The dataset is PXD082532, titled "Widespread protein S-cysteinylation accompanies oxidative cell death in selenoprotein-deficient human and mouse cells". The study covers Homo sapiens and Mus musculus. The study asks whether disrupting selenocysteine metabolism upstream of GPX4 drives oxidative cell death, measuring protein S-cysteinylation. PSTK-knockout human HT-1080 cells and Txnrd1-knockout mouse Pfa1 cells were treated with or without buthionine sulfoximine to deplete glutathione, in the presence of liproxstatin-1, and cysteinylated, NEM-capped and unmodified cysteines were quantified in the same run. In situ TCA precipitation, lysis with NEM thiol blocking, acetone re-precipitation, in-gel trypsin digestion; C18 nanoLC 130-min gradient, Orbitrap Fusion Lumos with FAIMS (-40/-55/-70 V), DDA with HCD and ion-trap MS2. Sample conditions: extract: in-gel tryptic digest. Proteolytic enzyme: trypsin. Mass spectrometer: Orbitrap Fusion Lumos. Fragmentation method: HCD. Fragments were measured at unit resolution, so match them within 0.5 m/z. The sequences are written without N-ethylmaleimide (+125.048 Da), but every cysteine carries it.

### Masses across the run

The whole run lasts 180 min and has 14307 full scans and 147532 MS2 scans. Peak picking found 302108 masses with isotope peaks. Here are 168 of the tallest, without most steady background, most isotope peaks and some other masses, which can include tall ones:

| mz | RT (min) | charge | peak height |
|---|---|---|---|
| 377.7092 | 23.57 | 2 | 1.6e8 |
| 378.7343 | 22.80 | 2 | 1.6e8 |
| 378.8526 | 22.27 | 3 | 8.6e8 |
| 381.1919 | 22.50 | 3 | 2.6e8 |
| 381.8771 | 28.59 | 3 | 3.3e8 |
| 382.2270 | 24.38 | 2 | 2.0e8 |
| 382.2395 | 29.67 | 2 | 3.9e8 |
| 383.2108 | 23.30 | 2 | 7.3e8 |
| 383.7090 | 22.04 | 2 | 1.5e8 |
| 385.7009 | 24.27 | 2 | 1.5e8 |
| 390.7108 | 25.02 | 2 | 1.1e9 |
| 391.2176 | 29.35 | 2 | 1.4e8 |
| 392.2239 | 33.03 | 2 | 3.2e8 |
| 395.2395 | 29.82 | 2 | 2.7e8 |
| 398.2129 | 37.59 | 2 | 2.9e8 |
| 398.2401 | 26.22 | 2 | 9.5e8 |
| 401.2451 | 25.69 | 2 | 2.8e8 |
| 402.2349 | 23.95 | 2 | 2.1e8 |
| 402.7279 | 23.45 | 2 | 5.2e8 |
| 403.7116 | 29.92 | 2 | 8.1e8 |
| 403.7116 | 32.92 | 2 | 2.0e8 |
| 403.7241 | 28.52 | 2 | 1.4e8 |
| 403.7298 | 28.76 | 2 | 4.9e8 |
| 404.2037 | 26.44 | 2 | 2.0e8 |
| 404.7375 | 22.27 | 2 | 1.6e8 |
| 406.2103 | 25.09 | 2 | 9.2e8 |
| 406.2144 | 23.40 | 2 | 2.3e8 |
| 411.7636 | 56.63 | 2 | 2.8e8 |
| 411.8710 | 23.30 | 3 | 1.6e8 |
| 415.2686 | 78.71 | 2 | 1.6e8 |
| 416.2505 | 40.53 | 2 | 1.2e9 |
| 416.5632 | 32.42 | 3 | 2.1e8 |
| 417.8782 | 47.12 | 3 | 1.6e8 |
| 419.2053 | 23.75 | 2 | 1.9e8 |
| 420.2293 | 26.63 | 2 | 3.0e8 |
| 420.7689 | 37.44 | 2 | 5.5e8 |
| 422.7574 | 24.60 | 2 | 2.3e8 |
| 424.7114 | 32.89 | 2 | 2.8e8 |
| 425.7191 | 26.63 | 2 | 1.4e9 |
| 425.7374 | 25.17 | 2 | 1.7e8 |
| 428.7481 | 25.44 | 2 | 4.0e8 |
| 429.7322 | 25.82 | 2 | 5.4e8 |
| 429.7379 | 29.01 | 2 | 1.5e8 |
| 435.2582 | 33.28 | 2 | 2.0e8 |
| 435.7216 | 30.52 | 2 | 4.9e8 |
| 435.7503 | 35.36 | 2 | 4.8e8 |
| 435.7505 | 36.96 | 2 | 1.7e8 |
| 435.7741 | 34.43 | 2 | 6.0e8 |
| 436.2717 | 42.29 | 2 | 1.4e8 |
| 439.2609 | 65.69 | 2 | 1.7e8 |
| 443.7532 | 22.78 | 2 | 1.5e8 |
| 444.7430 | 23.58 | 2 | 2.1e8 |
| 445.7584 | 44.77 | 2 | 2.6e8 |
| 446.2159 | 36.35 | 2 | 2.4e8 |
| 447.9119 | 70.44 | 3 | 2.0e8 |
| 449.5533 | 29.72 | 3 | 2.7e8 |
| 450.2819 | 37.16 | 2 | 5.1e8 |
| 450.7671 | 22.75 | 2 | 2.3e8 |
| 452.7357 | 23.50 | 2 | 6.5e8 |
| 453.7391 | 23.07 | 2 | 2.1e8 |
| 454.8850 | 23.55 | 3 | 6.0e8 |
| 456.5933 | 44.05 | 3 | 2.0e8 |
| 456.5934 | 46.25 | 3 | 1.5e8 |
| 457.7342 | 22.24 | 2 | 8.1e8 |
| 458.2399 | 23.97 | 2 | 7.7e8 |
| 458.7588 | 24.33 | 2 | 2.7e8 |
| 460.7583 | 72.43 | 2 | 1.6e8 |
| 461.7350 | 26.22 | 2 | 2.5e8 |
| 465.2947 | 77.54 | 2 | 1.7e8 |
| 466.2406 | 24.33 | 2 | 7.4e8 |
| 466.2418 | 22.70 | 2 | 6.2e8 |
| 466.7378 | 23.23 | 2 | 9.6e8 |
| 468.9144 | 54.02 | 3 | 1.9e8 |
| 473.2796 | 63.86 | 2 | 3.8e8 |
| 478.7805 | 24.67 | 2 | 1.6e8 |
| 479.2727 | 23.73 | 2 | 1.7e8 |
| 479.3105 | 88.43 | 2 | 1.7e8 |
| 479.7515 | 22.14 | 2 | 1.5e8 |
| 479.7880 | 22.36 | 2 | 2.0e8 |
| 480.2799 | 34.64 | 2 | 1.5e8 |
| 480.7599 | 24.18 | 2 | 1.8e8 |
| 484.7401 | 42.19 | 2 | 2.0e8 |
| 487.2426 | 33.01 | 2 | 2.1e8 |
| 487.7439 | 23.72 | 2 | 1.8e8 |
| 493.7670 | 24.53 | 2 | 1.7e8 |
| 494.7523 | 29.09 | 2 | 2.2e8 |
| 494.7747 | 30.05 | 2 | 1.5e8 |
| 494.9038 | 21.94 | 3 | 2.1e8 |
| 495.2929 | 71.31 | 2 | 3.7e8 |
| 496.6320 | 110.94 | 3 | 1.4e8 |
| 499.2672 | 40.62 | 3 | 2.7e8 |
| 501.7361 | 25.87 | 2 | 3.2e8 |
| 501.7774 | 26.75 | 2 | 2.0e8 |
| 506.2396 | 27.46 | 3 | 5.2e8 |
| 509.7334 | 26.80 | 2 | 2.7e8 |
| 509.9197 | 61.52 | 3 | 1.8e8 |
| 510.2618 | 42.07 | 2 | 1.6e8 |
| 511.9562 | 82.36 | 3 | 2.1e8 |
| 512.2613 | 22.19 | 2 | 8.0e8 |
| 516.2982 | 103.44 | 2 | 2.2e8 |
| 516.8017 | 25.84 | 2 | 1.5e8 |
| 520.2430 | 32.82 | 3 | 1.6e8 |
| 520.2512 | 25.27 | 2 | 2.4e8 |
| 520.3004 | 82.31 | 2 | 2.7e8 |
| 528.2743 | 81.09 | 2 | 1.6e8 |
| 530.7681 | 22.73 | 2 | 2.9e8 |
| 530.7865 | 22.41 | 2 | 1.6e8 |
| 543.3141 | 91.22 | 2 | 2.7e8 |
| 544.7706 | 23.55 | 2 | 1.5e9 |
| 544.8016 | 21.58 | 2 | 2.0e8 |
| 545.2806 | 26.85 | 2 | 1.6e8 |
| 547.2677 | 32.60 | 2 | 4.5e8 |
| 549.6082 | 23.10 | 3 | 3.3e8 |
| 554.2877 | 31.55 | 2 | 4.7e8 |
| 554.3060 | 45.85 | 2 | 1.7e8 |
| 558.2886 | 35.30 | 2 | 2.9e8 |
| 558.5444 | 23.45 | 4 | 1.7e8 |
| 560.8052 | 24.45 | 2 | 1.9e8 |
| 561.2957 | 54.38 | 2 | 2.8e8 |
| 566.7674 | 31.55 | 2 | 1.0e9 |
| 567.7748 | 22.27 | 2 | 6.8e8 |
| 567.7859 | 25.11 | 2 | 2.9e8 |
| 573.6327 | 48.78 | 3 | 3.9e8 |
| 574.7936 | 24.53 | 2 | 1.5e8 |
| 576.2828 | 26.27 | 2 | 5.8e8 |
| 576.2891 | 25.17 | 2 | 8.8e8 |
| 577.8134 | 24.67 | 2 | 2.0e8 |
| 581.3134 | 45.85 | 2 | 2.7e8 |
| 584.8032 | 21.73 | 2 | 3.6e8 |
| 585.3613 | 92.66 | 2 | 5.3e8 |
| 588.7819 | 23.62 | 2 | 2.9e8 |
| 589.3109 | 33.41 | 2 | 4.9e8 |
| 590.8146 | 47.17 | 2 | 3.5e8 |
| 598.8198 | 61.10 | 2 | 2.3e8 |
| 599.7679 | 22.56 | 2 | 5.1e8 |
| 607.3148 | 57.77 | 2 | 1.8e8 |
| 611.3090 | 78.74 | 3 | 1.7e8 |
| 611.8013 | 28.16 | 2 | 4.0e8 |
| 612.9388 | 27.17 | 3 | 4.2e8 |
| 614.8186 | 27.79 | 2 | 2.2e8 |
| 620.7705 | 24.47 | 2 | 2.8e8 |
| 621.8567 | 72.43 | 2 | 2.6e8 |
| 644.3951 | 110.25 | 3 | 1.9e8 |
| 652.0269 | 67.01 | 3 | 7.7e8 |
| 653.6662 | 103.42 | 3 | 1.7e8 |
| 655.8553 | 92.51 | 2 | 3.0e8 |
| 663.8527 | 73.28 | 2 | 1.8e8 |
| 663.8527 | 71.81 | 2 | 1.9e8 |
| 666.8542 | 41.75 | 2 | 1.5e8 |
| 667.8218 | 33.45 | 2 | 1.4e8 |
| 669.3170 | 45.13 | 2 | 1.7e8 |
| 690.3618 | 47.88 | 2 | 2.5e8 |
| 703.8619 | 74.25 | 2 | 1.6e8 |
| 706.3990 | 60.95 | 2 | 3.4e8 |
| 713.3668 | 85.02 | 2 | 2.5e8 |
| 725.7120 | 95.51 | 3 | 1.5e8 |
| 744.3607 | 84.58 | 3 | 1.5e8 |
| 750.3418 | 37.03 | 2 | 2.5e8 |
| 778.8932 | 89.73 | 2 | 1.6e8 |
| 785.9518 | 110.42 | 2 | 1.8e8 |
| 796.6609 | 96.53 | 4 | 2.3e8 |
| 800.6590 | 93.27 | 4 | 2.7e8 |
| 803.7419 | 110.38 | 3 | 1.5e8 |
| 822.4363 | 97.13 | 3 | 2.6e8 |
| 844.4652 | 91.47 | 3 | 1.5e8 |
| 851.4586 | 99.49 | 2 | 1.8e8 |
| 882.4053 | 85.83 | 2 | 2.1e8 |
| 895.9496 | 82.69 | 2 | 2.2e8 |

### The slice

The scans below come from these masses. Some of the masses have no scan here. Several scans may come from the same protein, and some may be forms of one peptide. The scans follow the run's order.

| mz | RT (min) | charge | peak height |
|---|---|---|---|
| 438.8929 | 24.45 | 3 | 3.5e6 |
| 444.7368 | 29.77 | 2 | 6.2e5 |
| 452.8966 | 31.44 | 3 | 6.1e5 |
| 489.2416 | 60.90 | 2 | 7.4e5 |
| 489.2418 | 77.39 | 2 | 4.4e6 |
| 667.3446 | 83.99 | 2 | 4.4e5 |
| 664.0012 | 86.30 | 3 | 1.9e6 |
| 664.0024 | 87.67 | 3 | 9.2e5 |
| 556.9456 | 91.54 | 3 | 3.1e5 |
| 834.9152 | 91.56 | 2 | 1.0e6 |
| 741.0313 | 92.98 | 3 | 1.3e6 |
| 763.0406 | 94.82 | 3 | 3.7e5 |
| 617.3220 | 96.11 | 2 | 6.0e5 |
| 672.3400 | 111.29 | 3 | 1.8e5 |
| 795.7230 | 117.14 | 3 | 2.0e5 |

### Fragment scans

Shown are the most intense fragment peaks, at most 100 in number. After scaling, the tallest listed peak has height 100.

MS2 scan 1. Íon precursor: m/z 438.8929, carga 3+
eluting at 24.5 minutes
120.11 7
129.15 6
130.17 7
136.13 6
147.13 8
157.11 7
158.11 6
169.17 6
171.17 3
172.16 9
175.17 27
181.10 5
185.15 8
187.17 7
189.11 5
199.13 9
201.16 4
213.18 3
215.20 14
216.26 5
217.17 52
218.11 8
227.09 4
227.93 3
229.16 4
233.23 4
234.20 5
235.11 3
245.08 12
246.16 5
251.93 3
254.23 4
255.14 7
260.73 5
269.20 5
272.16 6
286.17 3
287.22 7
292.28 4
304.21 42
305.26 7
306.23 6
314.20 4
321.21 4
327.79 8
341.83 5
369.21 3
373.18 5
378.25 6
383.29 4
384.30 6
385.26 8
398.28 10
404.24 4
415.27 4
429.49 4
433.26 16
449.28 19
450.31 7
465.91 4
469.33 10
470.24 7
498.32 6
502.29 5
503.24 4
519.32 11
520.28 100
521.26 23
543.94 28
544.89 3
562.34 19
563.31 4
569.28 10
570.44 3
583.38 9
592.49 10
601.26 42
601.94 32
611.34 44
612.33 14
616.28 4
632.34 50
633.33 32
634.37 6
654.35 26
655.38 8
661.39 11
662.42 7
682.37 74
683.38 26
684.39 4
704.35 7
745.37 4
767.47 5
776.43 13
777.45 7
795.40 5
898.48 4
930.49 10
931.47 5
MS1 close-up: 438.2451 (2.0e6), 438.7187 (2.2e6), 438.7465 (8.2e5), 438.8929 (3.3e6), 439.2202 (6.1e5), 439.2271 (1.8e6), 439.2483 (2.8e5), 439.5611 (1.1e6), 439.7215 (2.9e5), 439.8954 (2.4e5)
Peptide call: IDRPEAISEER (confidence 0.99)
Source protein: Small COPII coat GTPase SAR1B (SAR1B, Q9Y6B6, Homo sapiens)
What each peak is:
y1-H2O: 157.11
y1: 175.17
a2: 201.16
y3 2+: 217.17
b2: 229.16
y2-H2O: 286.17
y2: 304.21
b3: 385.26
b7 2+: 398.28
y3-H2O: 415.27
y3: 433.26
y4-H2O: 502.29
y4: 520.28
y4 M+1: 521.26
y9 2+: 543.94
y10-H2O 2+: 592.49
y10 2+: 601.26
b5: 611.34
b5 M+1: 612.33
b6: 682.37
b6 M+1: 683.38
y6: 704.35
b7: 795.40
y8: 930.49
y8 M+1: 931.47

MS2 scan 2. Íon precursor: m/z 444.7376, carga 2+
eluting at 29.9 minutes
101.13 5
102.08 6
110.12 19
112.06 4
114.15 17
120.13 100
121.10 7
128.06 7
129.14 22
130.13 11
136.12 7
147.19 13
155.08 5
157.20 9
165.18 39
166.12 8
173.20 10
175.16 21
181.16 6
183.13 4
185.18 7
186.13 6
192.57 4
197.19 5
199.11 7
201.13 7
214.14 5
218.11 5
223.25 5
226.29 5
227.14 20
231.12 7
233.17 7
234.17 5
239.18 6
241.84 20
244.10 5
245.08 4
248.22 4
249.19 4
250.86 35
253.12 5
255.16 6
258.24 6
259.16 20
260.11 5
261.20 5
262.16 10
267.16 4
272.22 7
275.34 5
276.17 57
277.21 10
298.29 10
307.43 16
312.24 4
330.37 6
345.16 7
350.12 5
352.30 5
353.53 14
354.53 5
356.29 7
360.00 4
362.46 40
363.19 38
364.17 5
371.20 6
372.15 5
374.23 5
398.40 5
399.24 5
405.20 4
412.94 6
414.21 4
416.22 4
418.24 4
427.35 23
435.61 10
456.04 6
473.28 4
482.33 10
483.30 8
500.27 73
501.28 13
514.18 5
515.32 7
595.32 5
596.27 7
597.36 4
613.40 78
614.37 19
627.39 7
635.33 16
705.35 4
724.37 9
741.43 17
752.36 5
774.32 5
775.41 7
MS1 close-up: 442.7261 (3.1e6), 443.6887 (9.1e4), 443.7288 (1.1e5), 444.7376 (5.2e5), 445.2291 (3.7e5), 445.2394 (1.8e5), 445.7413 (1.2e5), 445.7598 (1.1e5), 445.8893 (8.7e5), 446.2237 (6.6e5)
Peptide call: (ac)-AKEELEK (confidence 0.75); or LQEELEK (confidence 0.15)
Source protein: MICOS complex subunit MIC60 (IMMT, Q16891, Homo sapiens), if the peptide is right
What each peak is, taking the likeliest candidate:
b1: 114.15
y1-H2O: 129.14
y1: 147.19
b4 2+ or y4-H2O 2+: 250.86
y2-H2O: 258.24
y2-NH3: 259.16
y2: 276.17
b5 2+: 307.43
b3: 371.20
parent-H2O 2+: 435.61
b4-H2O: 482.33
b4: 500.27
b5-H2O: 595.32
b5: 613.40
b5 M+1: 614.37
b6-H2O: 724.37
y6: 775.41

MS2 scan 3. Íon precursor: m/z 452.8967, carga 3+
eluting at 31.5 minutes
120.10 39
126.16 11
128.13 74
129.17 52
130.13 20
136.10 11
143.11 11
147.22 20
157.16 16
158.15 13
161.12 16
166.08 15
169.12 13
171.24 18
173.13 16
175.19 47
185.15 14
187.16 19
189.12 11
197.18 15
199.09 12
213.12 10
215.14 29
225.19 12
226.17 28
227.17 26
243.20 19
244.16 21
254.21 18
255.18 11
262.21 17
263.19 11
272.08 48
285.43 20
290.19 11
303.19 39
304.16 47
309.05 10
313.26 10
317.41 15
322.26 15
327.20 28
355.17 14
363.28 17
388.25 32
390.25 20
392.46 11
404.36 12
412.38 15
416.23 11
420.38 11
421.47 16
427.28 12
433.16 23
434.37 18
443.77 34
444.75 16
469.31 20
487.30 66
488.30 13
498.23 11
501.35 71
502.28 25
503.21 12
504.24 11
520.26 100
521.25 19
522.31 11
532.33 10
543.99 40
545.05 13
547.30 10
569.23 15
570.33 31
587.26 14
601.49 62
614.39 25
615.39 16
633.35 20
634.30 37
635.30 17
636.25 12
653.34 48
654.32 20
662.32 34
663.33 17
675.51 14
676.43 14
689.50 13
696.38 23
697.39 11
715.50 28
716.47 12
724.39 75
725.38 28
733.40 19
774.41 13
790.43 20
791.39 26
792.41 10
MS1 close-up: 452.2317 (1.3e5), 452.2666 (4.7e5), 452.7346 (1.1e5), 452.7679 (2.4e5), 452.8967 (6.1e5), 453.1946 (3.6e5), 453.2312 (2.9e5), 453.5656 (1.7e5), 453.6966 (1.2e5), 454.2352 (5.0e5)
Relative to scan 1, the neutral mass is about 42.01 Da heavier. Shared peaks include scan 1's y1, y2, y3, y4, y9 2+ and y10 2+. Shifted by that mass: that scan's b3 to 427.28, b5 to 653.34, b6 to 724.39.
Peptide call: (ac)-IDRPEAISEER (confidence 0.85)
Source protein: Small COPII coat GTPase SAR1B (SAR1B, Q9Y6B6, Homo sapiens)
What each peak is:
a1: 128.13
y1-H2O: 157.16
y1: 175.19
a2: 243.20
y2: 304.16
y5 2+: 317.41
b5 2+: 327.20
y3-NH3: 416.23
b3: 427.28
y3: 433.16
y4: 520.26
y4 M+1: 521.25
y9 2+: 543.99
y10 2+: 601.49
y5: 633.35
b5: 653.34
b5 M+1: 654.32
b6: 724.39
b6 M+1: 725.38

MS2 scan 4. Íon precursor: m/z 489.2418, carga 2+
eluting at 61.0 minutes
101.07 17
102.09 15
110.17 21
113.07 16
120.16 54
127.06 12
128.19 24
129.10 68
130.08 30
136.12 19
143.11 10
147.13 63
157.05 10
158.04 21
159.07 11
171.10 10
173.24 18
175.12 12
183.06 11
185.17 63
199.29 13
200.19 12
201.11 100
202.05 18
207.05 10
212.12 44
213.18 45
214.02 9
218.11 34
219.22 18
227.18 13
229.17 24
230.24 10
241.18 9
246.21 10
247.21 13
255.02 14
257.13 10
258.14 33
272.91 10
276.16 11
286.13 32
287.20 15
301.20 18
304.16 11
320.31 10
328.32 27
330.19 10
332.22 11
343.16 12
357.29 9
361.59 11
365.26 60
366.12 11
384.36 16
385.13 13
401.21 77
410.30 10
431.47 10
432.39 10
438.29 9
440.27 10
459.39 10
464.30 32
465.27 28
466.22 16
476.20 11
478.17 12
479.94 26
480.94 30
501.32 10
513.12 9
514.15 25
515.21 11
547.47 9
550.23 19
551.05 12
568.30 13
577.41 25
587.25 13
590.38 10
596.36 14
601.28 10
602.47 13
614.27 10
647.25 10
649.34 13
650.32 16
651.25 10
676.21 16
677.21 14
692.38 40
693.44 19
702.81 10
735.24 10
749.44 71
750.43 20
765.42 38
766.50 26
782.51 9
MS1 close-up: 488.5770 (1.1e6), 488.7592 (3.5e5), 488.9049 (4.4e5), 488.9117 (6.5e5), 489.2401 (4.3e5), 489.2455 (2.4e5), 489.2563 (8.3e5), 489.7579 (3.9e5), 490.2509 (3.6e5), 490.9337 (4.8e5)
Peptide call: CGDLVFAK (confidence 0.99)
Source protein: Hepatoma-derived growth factor (HDGF, P51858, Homo sapiens)
What each peak is:
immonium F: 120.16
y1-H2O: 129.10
y1: 147.13
a1: 201.11
y2: 218.11
a2: 258.14
b2: 286.13
y3: 365.26
y3 M+1: 366.12
b3: 401.21
y4: 464.30
b4: 514.15
b4 M+1: 515.21
y5: 577.41
y6: 692.38
y6 M+1: 693.44
y7: 749.44
y7 M+1: 750.43

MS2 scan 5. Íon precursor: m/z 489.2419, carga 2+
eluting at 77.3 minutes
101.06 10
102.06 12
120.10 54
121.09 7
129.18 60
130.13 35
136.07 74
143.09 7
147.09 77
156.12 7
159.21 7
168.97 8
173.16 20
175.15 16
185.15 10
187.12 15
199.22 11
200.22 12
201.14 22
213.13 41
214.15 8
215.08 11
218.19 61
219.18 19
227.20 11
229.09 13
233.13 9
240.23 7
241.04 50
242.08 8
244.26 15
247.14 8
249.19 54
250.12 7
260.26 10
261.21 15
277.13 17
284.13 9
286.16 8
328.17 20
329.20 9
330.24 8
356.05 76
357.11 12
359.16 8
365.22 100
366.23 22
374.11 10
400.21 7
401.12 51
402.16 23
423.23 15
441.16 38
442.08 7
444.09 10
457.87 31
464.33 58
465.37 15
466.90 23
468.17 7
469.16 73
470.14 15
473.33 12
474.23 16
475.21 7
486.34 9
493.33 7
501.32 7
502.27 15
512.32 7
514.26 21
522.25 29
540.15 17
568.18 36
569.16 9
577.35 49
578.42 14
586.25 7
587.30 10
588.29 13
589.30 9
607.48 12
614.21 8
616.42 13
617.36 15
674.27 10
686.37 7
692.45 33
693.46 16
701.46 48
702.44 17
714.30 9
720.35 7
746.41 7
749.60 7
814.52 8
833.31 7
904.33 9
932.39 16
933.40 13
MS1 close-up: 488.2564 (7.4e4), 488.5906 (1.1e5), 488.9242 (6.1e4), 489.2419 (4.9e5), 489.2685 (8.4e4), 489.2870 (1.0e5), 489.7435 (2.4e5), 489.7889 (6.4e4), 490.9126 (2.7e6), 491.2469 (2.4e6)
Same precursor as scan 4, but 16 min later. Recurring here: scan 4's b3, b4, y1, y2, y3, y4, y5 and y6.
Peptide call: CGDLVFAK (confidence 0.99)
Source protein: Hepatoma-derived growth factor (HDGF, P51858, Homo sapiens)
What each peak is:
immonium F: 120.10
y1-H2O: 129.18
y1: 147.09
a1 or y2-NH3: 201.14
y2: 218.19
b2: 286.16
y3: 365.22
y3 M+1: 366.23
b3: 401.12
y4: 464.33
y4 M+1: 465.37
b4: 514.26
y5: 577.35
y5 M+1: 578.42
y6: 692.45
y6 M+1: 693.46

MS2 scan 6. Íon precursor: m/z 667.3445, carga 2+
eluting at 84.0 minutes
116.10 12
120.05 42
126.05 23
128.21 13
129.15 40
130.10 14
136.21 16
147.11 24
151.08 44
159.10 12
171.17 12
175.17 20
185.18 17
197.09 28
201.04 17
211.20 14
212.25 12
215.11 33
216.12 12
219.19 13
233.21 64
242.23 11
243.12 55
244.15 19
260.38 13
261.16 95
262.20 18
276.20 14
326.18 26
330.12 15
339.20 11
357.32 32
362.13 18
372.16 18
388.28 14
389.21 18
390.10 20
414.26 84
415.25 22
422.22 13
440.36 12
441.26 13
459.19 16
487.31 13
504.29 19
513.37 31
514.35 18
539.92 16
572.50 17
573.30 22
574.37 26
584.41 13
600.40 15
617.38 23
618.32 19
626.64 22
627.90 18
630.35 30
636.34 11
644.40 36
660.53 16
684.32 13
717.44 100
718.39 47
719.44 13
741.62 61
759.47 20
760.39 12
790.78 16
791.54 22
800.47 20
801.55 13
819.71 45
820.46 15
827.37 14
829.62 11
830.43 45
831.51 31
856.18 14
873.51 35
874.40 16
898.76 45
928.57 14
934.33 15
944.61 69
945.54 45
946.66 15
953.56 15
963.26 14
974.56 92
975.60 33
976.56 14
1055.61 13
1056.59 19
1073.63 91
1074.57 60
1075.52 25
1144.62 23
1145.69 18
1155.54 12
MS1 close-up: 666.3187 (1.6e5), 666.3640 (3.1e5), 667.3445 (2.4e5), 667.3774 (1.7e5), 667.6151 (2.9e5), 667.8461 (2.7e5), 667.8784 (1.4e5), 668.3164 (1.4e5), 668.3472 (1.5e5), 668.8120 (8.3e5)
Peptide call: (ac)-M(ox)AENLGFVGPLK (confidence 0.75)
Source protein: Succinate--CoA ligase [GDP-forming] subunit beta, mitochondrial (SUCLG2, Q96I99, Homo sapiens), if the peptide is right
What each peak is:
immonium F: 120.05
y1-H2O: 129.15
y1: 147.11
a2: 233.21
y2-H2O: 242.23
b2-H2O: 243.12
y2: 260.38
b2: 261.16
y3: 357.32
a3: 362.13
b3-H2O: 372.16
b3: 390.10
y4: 414.26
y4 M+1: 415.25
b4: 504.29
y5: 513.37
b5: 617.38
y6: 660.53
y7: 717.44
y7 M+1: 718.39
y8: 830.43
y8 M+1: 831.51
y9: 944.61
y9 M+1: 945.54
y10-H2O: 1055.61
y10-NH3 or b10-H2O: 1056.59
y10: 1073.63
y11: 1144.62
y11 M+1: 1145.69

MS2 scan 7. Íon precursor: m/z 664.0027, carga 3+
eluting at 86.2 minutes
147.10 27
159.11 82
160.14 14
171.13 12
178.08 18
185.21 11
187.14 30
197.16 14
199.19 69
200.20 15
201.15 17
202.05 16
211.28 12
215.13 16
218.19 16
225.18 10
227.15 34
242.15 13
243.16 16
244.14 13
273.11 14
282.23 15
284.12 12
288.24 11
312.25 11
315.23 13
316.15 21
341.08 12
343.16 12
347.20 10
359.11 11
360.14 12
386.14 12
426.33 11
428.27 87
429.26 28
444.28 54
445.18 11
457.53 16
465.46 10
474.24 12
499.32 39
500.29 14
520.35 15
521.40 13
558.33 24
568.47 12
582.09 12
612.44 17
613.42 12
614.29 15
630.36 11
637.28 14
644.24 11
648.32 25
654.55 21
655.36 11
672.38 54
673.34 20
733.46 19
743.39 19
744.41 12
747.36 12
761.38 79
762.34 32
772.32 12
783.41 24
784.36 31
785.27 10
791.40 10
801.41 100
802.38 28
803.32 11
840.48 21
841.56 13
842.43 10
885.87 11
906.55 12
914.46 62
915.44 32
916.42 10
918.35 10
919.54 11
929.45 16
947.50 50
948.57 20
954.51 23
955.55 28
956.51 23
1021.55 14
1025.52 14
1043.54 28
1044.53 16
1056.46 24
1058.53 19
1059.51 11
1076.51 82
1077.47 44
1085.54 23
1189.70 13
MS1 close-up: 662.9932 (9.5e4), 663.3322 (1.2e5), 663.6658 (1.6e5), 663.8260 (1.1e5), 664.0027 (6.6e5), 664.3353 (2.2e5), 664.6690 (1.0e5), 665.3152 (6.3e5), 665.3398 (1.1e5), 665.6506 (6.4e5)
Peptide call: (ac)-KGFSEGLWEIENNPTVK (confidence 0.65)
Source protein: Hepatoma-derived growth factor (HDGF, P51858, Homo sapiens), if the peptide is right
What each peak is:
y1: 147.10
immonium W: 159.11
b1: 171.13
y3: 347.20
y4: 444.28
b8 2+: 474.24
y5: 558.33
b6: 648.32
y6: 672.38
y6 M+1: 673.34
b7-H2O: 743.39
b7: 761.38
b7 M+1: 762.34
y7-H2O: 783.41
y7-NH3: 784.36
y7-NH3 M+1: 785.27
y7: 801.41
y7 M+1: 802.38
y8: 914.46
y8 M+1: 915.44
b8-H2O: 929.45
b8: 947.50
b8 M+1: 948.57
y9: 1043.54
y9 M+1: 1044.53
b9-H2O: 1058.53
b9-H2O M+1: 1059.51
b9: 1076.51
b9 M+1: 1077.47

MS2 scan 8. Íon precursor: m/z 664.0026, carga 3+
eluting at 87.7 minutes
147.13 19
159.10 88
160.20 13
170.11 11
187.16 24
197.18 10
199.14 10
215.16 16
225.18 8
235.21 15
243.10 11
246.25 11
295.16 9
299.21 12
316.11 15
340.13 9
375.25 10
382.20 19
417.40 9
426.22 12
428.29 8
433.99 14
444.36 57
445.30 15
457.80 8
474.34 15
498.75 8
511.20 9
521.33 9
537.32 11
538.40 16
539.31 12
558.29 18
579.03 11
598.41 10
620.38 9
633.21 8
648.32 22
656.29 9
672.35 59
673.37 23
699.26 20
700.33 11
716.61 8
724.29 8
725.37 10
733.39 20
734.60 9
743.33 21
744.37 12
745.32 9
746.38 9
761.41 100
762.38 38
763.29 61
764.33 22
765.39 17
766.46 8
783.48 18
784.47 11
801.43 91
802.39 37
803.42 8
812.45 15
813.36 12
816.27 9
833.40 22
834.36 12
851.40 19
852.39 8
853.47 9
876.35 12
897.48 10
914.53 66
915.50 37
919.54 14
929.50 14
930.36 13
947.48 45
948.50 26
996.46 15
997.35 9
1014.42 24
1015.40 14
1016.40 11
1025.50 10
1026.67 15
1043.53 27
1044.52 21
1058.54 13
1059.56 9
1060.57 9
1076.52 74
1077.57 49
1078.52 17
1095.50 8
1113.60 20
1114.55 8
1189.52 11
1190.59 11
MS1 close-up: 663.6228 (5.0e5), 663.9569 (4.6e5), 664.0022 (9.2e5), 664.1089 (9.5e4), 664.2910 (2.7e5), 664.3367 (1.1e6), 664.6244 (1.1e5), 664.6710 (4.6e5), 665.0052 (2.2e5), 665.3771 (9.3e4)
Peptide call: (ac)-KGFSEGLWEIENNPTVK (confidence 0.30)
Source protein: Hepatoma-derived growth factor (HDGF, P51858, Homo sapiens), if the peptide is right
What each peak is:
y1: 147.13
immonium W: 159.10
y2: 246.25
b3: 375.25
y4: 444.36
y4 M+1: 445.30
y8 2+: 457.80
b8 2+: 474.34
y5: 558.29
b6: 648.32
y6: 672.35
y6 M+1: 673.37
a7: 733.39
b7: 761.41
b7 M+1: 762.38
y7: 801.43
y7 M+1: 802.39
y8: 914.53
y8 M+1: 915.50
b8-H2O: 929.50
b8: 947.48
b8 M+1: 948.50
y9: 1043.53
y9 M+1: 1044.52
b9-H2O: 1058.54
b9-H2O M+1: 1059.56
b9: 1076.52
b9 M+1: 1077.57
b10: 1189.52
b10 M+1: 1190.59

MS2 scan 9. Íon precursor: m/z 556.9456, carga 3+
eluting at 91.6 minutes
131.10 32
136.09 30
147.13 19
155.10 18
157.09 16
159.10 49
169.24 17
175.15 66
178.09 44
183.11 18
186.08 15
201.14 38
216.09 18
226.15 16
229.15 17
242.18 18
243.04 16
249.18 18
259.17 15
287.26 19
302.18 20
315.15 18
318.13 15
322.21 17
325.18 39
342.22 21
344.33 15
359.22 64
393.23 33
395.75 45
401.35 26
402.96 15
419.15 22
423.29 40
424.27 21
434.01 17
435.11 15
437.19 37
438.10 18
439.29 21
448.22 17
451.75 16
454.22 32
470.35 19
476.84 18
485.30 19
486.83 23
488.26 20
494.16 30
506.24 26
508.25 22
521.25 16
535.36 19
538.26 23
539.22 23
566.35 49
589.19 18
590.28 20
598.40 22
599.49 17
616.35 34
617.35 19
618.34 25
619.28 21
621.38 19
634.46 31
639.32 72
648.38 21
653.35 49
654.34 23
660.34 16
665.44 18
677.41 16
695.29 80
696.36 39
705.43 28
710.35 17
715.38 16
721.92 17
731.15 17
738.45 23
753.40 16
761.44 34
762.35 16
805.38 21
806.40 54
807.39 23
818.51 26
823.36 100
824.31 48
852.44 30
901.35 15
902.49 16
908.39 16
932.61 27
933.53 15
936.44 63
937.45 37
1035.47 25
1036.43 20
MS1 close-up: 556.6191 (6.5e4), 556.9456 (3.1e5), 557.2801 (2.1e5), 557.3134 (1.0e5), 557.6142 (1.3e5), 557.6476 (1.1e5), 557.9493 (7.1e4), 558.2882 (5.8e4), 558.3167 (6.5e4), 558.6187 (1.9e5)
Peptide call: SAGVATFVIQEEFDR (confidence 0.98)
Source protein: Dipeptidyl peptidase 9 (DPP9, Q86TI2, Homo sapiens) (or a close relative)
What each peak is:
a2: 131.10
y1-H2O: 157.09
b2: 159.10
y1: 175.15
b3: 216.09
b4: 315.15
y3: 437.19
y4: 566.35
b7: 634.46
y5: 695.29
y5 M+1: 696.36
b8-H2O: 715.38
y6-H2O: 805.38
y6: 823.36
y6 M+1: 824.31
y7: 936.44
y7 M+1: 937.45
y8: 1035.47
y8 M+1: 1036.43

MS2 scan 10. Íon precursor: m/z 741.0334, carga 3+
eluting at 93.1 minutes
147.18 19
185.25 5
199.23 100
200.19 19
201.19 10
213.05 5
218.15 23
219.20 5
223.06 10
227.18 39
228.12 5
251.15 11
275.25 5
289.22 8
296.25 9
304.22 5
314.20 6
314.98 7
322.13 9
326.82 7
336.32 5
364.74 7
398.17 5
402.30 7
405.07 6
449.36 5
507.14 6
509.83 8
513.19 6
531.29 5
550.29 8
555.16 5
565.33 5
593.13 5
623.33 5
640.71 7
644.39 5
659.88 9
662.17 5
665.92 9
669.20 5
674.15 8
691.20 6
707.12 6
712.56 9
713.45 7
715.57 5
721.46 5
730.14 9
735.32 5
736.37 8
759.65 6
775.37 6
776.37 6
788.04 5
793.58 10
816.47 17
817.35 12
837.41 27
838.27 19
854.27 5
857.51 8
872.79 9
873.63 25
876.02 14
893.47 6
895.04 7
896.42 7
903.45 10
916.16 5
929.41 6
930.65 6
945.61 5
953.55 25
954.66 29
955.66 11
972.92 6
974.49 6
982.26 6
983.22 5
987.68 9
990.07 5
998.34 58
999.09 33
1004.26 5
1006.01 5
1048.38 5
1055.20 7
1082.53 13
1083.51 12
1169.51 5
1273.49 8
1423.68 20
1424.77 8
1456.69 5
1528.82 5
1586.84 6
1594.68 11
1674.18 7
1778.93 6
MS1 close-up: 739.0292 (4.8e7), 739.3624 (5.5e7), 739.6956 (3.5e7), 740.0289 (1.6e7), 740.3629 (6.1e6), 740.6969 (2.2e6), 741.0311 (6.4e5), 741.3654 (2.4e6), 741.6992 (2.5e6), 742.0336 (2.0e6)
Peptide call: LLSYASYCIEHGDLELAAK (confidence 0.99)
Source protein: MICOS complex subunit MIC60 (IMMT, Q16891, Homo sapiens)
What each peak is:
y1: 147.18
a2: 199.23
y2: 218.15
b2: 227.18
y3: 289.22
b3-H2O: 296.25
b3: 314.20
y4: 402.30
y5: 531.29
y6: 644.39
y17 3+: 665.92
y12 2+: 712.56
y8: 816.47
y14 2+: 837.41
y15 2+: 872.79
y9: 953.55
y16 2+: 954.66
y17 2+: 998.34
y10: 1082.53
y12: 1423.68
y12 M+1: 1424.77
y13: 1586.84

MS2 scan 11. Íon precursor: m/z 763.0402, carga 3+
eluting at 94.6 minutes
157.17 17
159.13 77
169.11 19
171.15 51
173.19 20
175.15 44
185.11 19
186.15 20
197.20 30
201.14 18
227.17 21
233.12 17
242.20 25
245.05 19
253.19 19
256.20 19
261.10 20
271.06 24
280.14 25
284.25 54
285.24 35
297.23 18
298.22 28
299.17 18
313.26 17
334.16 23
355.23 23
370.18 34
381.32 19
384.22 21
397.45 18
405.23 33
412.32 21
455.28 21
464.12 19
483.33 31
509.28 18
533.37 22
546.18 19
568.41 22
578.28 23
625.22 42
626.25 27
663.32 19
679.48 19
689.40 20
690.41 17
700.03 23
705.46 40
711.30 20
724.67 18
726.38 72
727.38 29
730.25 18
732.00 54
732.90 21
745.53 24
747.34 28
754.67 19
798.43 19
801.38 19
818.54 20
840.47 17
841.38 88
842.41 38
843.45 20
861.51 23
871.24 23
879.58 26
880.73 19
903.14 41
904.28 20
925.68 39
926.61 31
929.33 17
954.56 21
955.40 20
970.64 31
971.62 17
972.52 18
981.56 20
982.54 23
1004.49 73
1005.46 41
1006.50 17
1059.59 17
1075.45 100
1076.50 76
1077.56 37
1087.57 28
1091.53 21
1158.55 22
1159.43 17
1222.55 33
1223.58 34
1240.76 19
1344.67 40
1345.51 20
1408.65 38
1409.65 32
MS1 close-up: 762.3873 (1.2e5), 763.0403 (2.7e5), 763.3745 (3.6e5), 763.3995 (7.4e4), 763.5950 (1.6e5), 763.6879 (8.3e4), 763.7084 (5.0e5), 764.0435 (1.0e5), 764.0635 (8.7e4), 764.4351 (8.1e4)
Peptide call: VAIAGAPVTVWM(ox)AYDTGYTER (confidence 0.99)
Source protein: Dipeptidyl peptidase 9 (DPP9, Q86TI2, Homo sapiens)
What each peak is:
y1-H2O: 157.17
immonium W: 159.13
b2: 171.15
y1: 175.15
a3: 256.20
b3: 284.25
y5 2+: 313.26
b4: 355.23
y3: 405.23
b5: 412.32
a6: 455.28
b6: 483.33
b11 2+: 533.37
y4: 568.41
y5: 625.22
b8: 679.48
y6: 726.38
y6 M+1: 727.38
y12 2+: 754.67
y7: 841.38
y7 M+1: 842.41
b10-H2O: 861.51
b10: 879.58
y15 2+: 903.14
y8: 1004.49
y8 M+1: 1005.46
y9: 1075.45
y9 M+1: 1076.50
y10: 1222.55
y11: 1408.65
y11 M+1: 1409.65

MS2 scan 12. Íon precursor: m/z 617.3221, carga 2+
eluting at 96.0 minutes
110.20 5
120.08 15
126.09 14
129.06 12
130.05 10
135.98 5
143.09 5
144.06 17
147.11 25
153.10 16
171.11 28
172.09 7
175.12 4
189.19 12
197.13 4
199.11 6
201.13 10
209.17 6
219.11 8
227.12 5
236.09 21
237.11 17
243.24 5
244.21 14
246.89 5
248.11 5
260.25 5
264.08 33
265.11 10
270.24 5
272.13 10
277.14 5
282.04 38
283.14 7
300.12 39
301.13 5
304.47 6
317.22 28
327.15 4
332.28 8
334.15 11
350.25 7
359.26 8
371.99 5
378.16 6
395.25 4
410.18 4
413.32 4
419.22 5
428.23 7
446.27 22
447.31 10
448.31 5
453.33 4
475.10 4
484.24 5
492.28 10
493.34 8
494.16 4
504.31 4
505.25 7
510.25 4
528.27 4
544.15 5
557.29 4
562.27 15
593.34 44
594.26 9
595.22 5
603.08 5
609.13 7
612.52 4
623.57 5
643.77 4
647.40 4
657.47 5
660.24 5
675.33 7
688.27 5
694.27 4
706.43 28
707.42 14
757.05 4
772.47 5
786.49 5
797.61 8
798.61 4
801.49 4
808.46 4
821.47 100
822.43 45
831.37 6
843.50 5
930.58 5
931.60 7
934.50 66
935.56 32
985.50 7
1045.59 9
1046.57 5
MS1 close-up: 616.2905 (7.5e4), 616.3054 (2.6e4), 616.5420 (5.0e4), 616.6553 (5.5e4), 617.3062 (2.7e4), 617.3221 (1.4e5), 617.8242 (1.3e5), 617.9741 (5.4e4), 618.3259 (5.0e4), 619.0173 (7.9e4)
Peptide call: (ac)-EQIDIFEGIK (confidence 0.80)
Source protein: Succinate--CoA ligase [GDP-forming] subunit beta, mitochondrial (SUCLG2, Q96I99, Homo sapiens), if the peptide is right
What each peak is:
immonium F: 120.08
y1-H2O: 129.06
a1: 144.06
y1: 147.11
b1: 172.09
y2-NH3: 243.24
y2: 260.25
a2: 272.13
b2-H2O: 282.04
b2: 300.12
y3: 317.22
b3-H2O: 395.25
b3: 413.32
y4-H2O: 428.23
y4: 446.27
b4-H2O: 510.25
b4: 528.27
y5: 593.34
y5 M+1: 594.26
y6: 706.43
y6 M+1: 707.42
y7: 821.47
y7 M+1: 822.43
y8: 934.50
y8 M+1: 935.56
y9-NH3: 1045.59
y9-NH3 M+1: 1046.57

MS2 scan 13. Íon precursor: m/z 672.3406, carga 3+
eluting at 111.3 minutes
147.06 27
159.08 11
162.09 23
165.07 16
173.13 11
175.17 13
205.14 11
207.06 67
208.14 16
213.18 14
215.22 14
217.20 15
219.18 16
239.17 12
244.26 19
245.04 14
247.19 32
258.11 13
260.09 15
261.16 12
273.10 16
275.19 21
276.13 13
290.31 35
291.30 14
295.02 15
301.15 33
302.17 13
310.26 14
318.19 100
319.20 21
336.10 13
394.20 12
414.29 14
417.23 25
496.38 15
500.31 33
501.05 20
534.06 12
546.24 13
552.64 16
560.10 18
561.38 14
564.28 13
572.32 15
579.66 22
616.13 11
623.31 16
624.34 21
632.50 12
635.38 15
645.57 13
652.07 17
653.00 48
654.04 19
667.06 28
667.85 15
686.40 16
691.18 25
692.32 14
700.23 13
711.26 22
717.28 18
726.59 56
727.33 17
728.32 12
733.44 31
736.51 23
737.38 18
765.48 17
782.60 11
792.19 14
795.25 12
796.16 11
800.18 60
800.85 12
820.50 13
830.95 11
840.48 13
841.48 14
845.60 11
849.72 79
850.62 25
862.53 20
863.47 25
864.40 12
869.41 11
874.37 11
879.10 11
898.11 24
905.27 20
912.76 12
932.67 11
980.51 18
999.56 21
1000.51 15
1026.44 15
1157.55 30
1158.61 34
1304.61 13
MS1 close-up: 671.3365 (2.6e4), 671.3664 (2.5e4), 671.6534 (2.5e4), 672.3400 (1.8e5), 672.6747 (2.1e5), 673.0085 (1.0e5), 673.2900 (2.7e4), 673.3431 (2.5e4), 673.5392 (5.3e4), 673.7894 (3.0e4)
Peptide call: (+26)-YQVFFFGTHETAFLGPK (confidence 0.85)
Source protein: Hepatoma-derived growth factor (HDGF, P51858, Homo sapiens)
What each peak is:
y1: 147.06
a1: 162.09
y2: 244.26
y3: 301.15
b2: 318.19
y4: 414.29
b3: 417.23
y9 2+: 500.31
b4-H2O: 546.24
y5: 561.38
b4: 564.28
y12 2+: 653.00
b5: 711.26
y13 2+: 726.59
y7: 733.44
y14 2+: 800.18
y15 2+: 849.72
y9: 999.56
y9 M+1: 1000.51
y11: 1157.55
y12: 1304.61

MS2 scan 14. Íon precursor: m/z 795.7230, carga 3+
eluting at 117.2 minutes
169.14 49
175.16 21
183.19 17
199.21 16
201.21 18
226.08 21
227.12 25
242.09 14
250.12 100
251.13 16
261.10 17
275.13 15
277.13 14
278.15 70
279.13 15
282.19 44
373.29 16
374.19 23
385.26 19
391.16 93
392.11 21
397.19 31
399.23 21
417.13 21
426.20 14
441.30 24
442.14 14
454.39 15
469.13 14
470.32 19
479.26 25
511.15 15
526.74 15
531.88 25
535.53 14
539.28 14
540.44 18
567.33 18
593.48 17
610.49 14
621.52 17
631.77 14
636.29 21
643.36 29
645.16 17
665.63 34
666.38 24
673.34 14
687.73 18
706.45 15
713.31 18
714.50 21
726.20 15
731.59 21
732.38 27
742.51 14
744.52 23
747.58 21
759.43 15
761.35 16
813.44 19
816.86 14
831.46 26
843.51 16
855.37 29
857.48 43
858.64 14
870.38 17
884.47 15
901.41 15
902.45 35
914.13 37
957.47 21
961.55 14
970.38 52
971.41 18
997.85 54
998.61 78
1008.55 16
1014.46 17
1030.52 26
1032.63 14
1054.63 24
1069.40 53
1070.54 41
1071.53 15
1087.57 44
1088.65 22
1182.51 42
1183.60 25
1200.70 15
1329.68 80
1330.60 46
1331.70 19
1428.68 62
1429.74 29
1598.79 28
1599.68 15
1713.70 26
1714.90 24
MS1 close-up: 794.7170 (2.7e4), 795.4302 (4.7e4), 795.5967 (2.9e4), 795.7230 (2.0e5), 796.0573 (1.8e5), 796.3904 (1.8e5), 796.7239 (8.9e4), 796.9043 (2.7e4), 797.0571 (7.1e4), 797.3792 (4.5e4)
Peptide call: NYLPAIN(deam)GIVFLVDCADHER (confidence 0.90)
Source protein: Small COPII coat GTPase SAR1B (SAR1B, Q9Y6B6, Homo sapiens)
What each peak is:
y1: 175.16
a2: 250.12
b2-NH3: 261.10
b2: 278.15
b3-H2O: 373.29
b3-NH3: 374.19
b3: 391.16
b3 M+1: 392.11
y3: 441.30
y4-NH3: 539.28
b11-H2O 2+: 593.48
y10 2+ or y17 3+: 665.63
a7: 759.43
y6: 855.37
y14 2+: 857.48
y15 2+: 914.13
b9: 957.47
y7: 970.38
y7 M+1: 971.41
y17 2+: 997.85
b18-H2O 2+: 1032.63
y18 2+: 1054.63
y8: 1069.40
y8 M+1: 1070.54
y9: 1182.51
y9 M+1: 1183.60
y10: 1329.68
y10 M+1: 1330.60
y11: 1428.68
y11 M+1: 1429.74
y13: 1598.79
y13 M+1: 1599.68
y14: 1713.70
y14 M+1: 1714.90

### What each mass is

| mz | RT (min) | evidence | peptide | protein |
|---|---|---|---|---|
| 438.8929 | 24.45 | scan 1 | IDRPEAISEER | SAR1B |
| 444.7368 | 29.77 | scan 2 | (ac)-AKEELEK (uncertain) | IMMT, if the peptide is right |
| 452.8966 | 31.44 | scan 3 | (ac)-IDRPEAISEER | SAR1B |
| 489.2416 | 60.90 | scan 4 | CGDLVFAK | HDGF |
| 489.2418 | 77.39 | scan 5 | CGDLVFAK | HDGF |
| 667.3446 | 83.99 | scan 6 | (ac)-M(ox)AENLGFVGPLK (uncertain) | SUCLG2, if the peptide is right |
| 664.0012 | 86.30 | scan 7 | (ac)-KGFSEGLWEIENNPTVK (uncertain) | HDGF, if the peptide is right |
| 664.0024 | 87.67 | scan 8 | (ac)-KGFSEGLWEIENNPTVK (only a guess) | HDGF, if the peptide is right |
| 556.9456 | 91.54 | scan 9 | SAGVATFVIQEEFDR | DPP9 (or a close relative) |
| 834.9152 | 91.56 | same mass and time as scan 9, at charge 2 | SAGVATFVIQEEFDR | DPP9 (or a close relative) |
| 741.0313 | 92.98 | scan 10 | LLSYASYCIEHGDLELAAK | IMMT |
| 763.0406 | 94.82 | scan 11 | VAIAGAPVTVWM(ox)AYDTGYTER | DPP9 |
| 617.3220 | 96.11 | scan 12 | (ac)-EQIDIFEGIK (uncertain) | SUCLG2, if the peptide is right |
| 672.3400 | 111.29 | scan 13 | (+26)-YQVFFFGTHETAFLGPK | HDGF |
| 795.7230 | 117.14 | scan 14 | NYLPAIN(deam)GIVFLVDCADHER | SAR1B |

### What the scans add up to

- Scans 1, 3 and 14: 2 peptides of Small COPII coat GTPase SAR1B (SAR1B, Q9Y6B6, Homo sapiens). These scans cover residues 88-107 and 136-146 of its 198 residues.
- Scans 4, 5 and 13: 2 peptides of Hepatoma-derived growth factor (HDGF, P51858, Homo sapiens). These scans cover residues 12-19 and 45-61 of its 240 residues. Scans 7 and 8 may belong here too.
- Scans 9 and 11: 2 peptides of Dipeptidyl peptidase 9 (DPP9, Q86TI2, Homo sapiens). These scans cover residues 238-252 and 749-769 of its 863 residues. 1 of the peptides could also come from a close relative.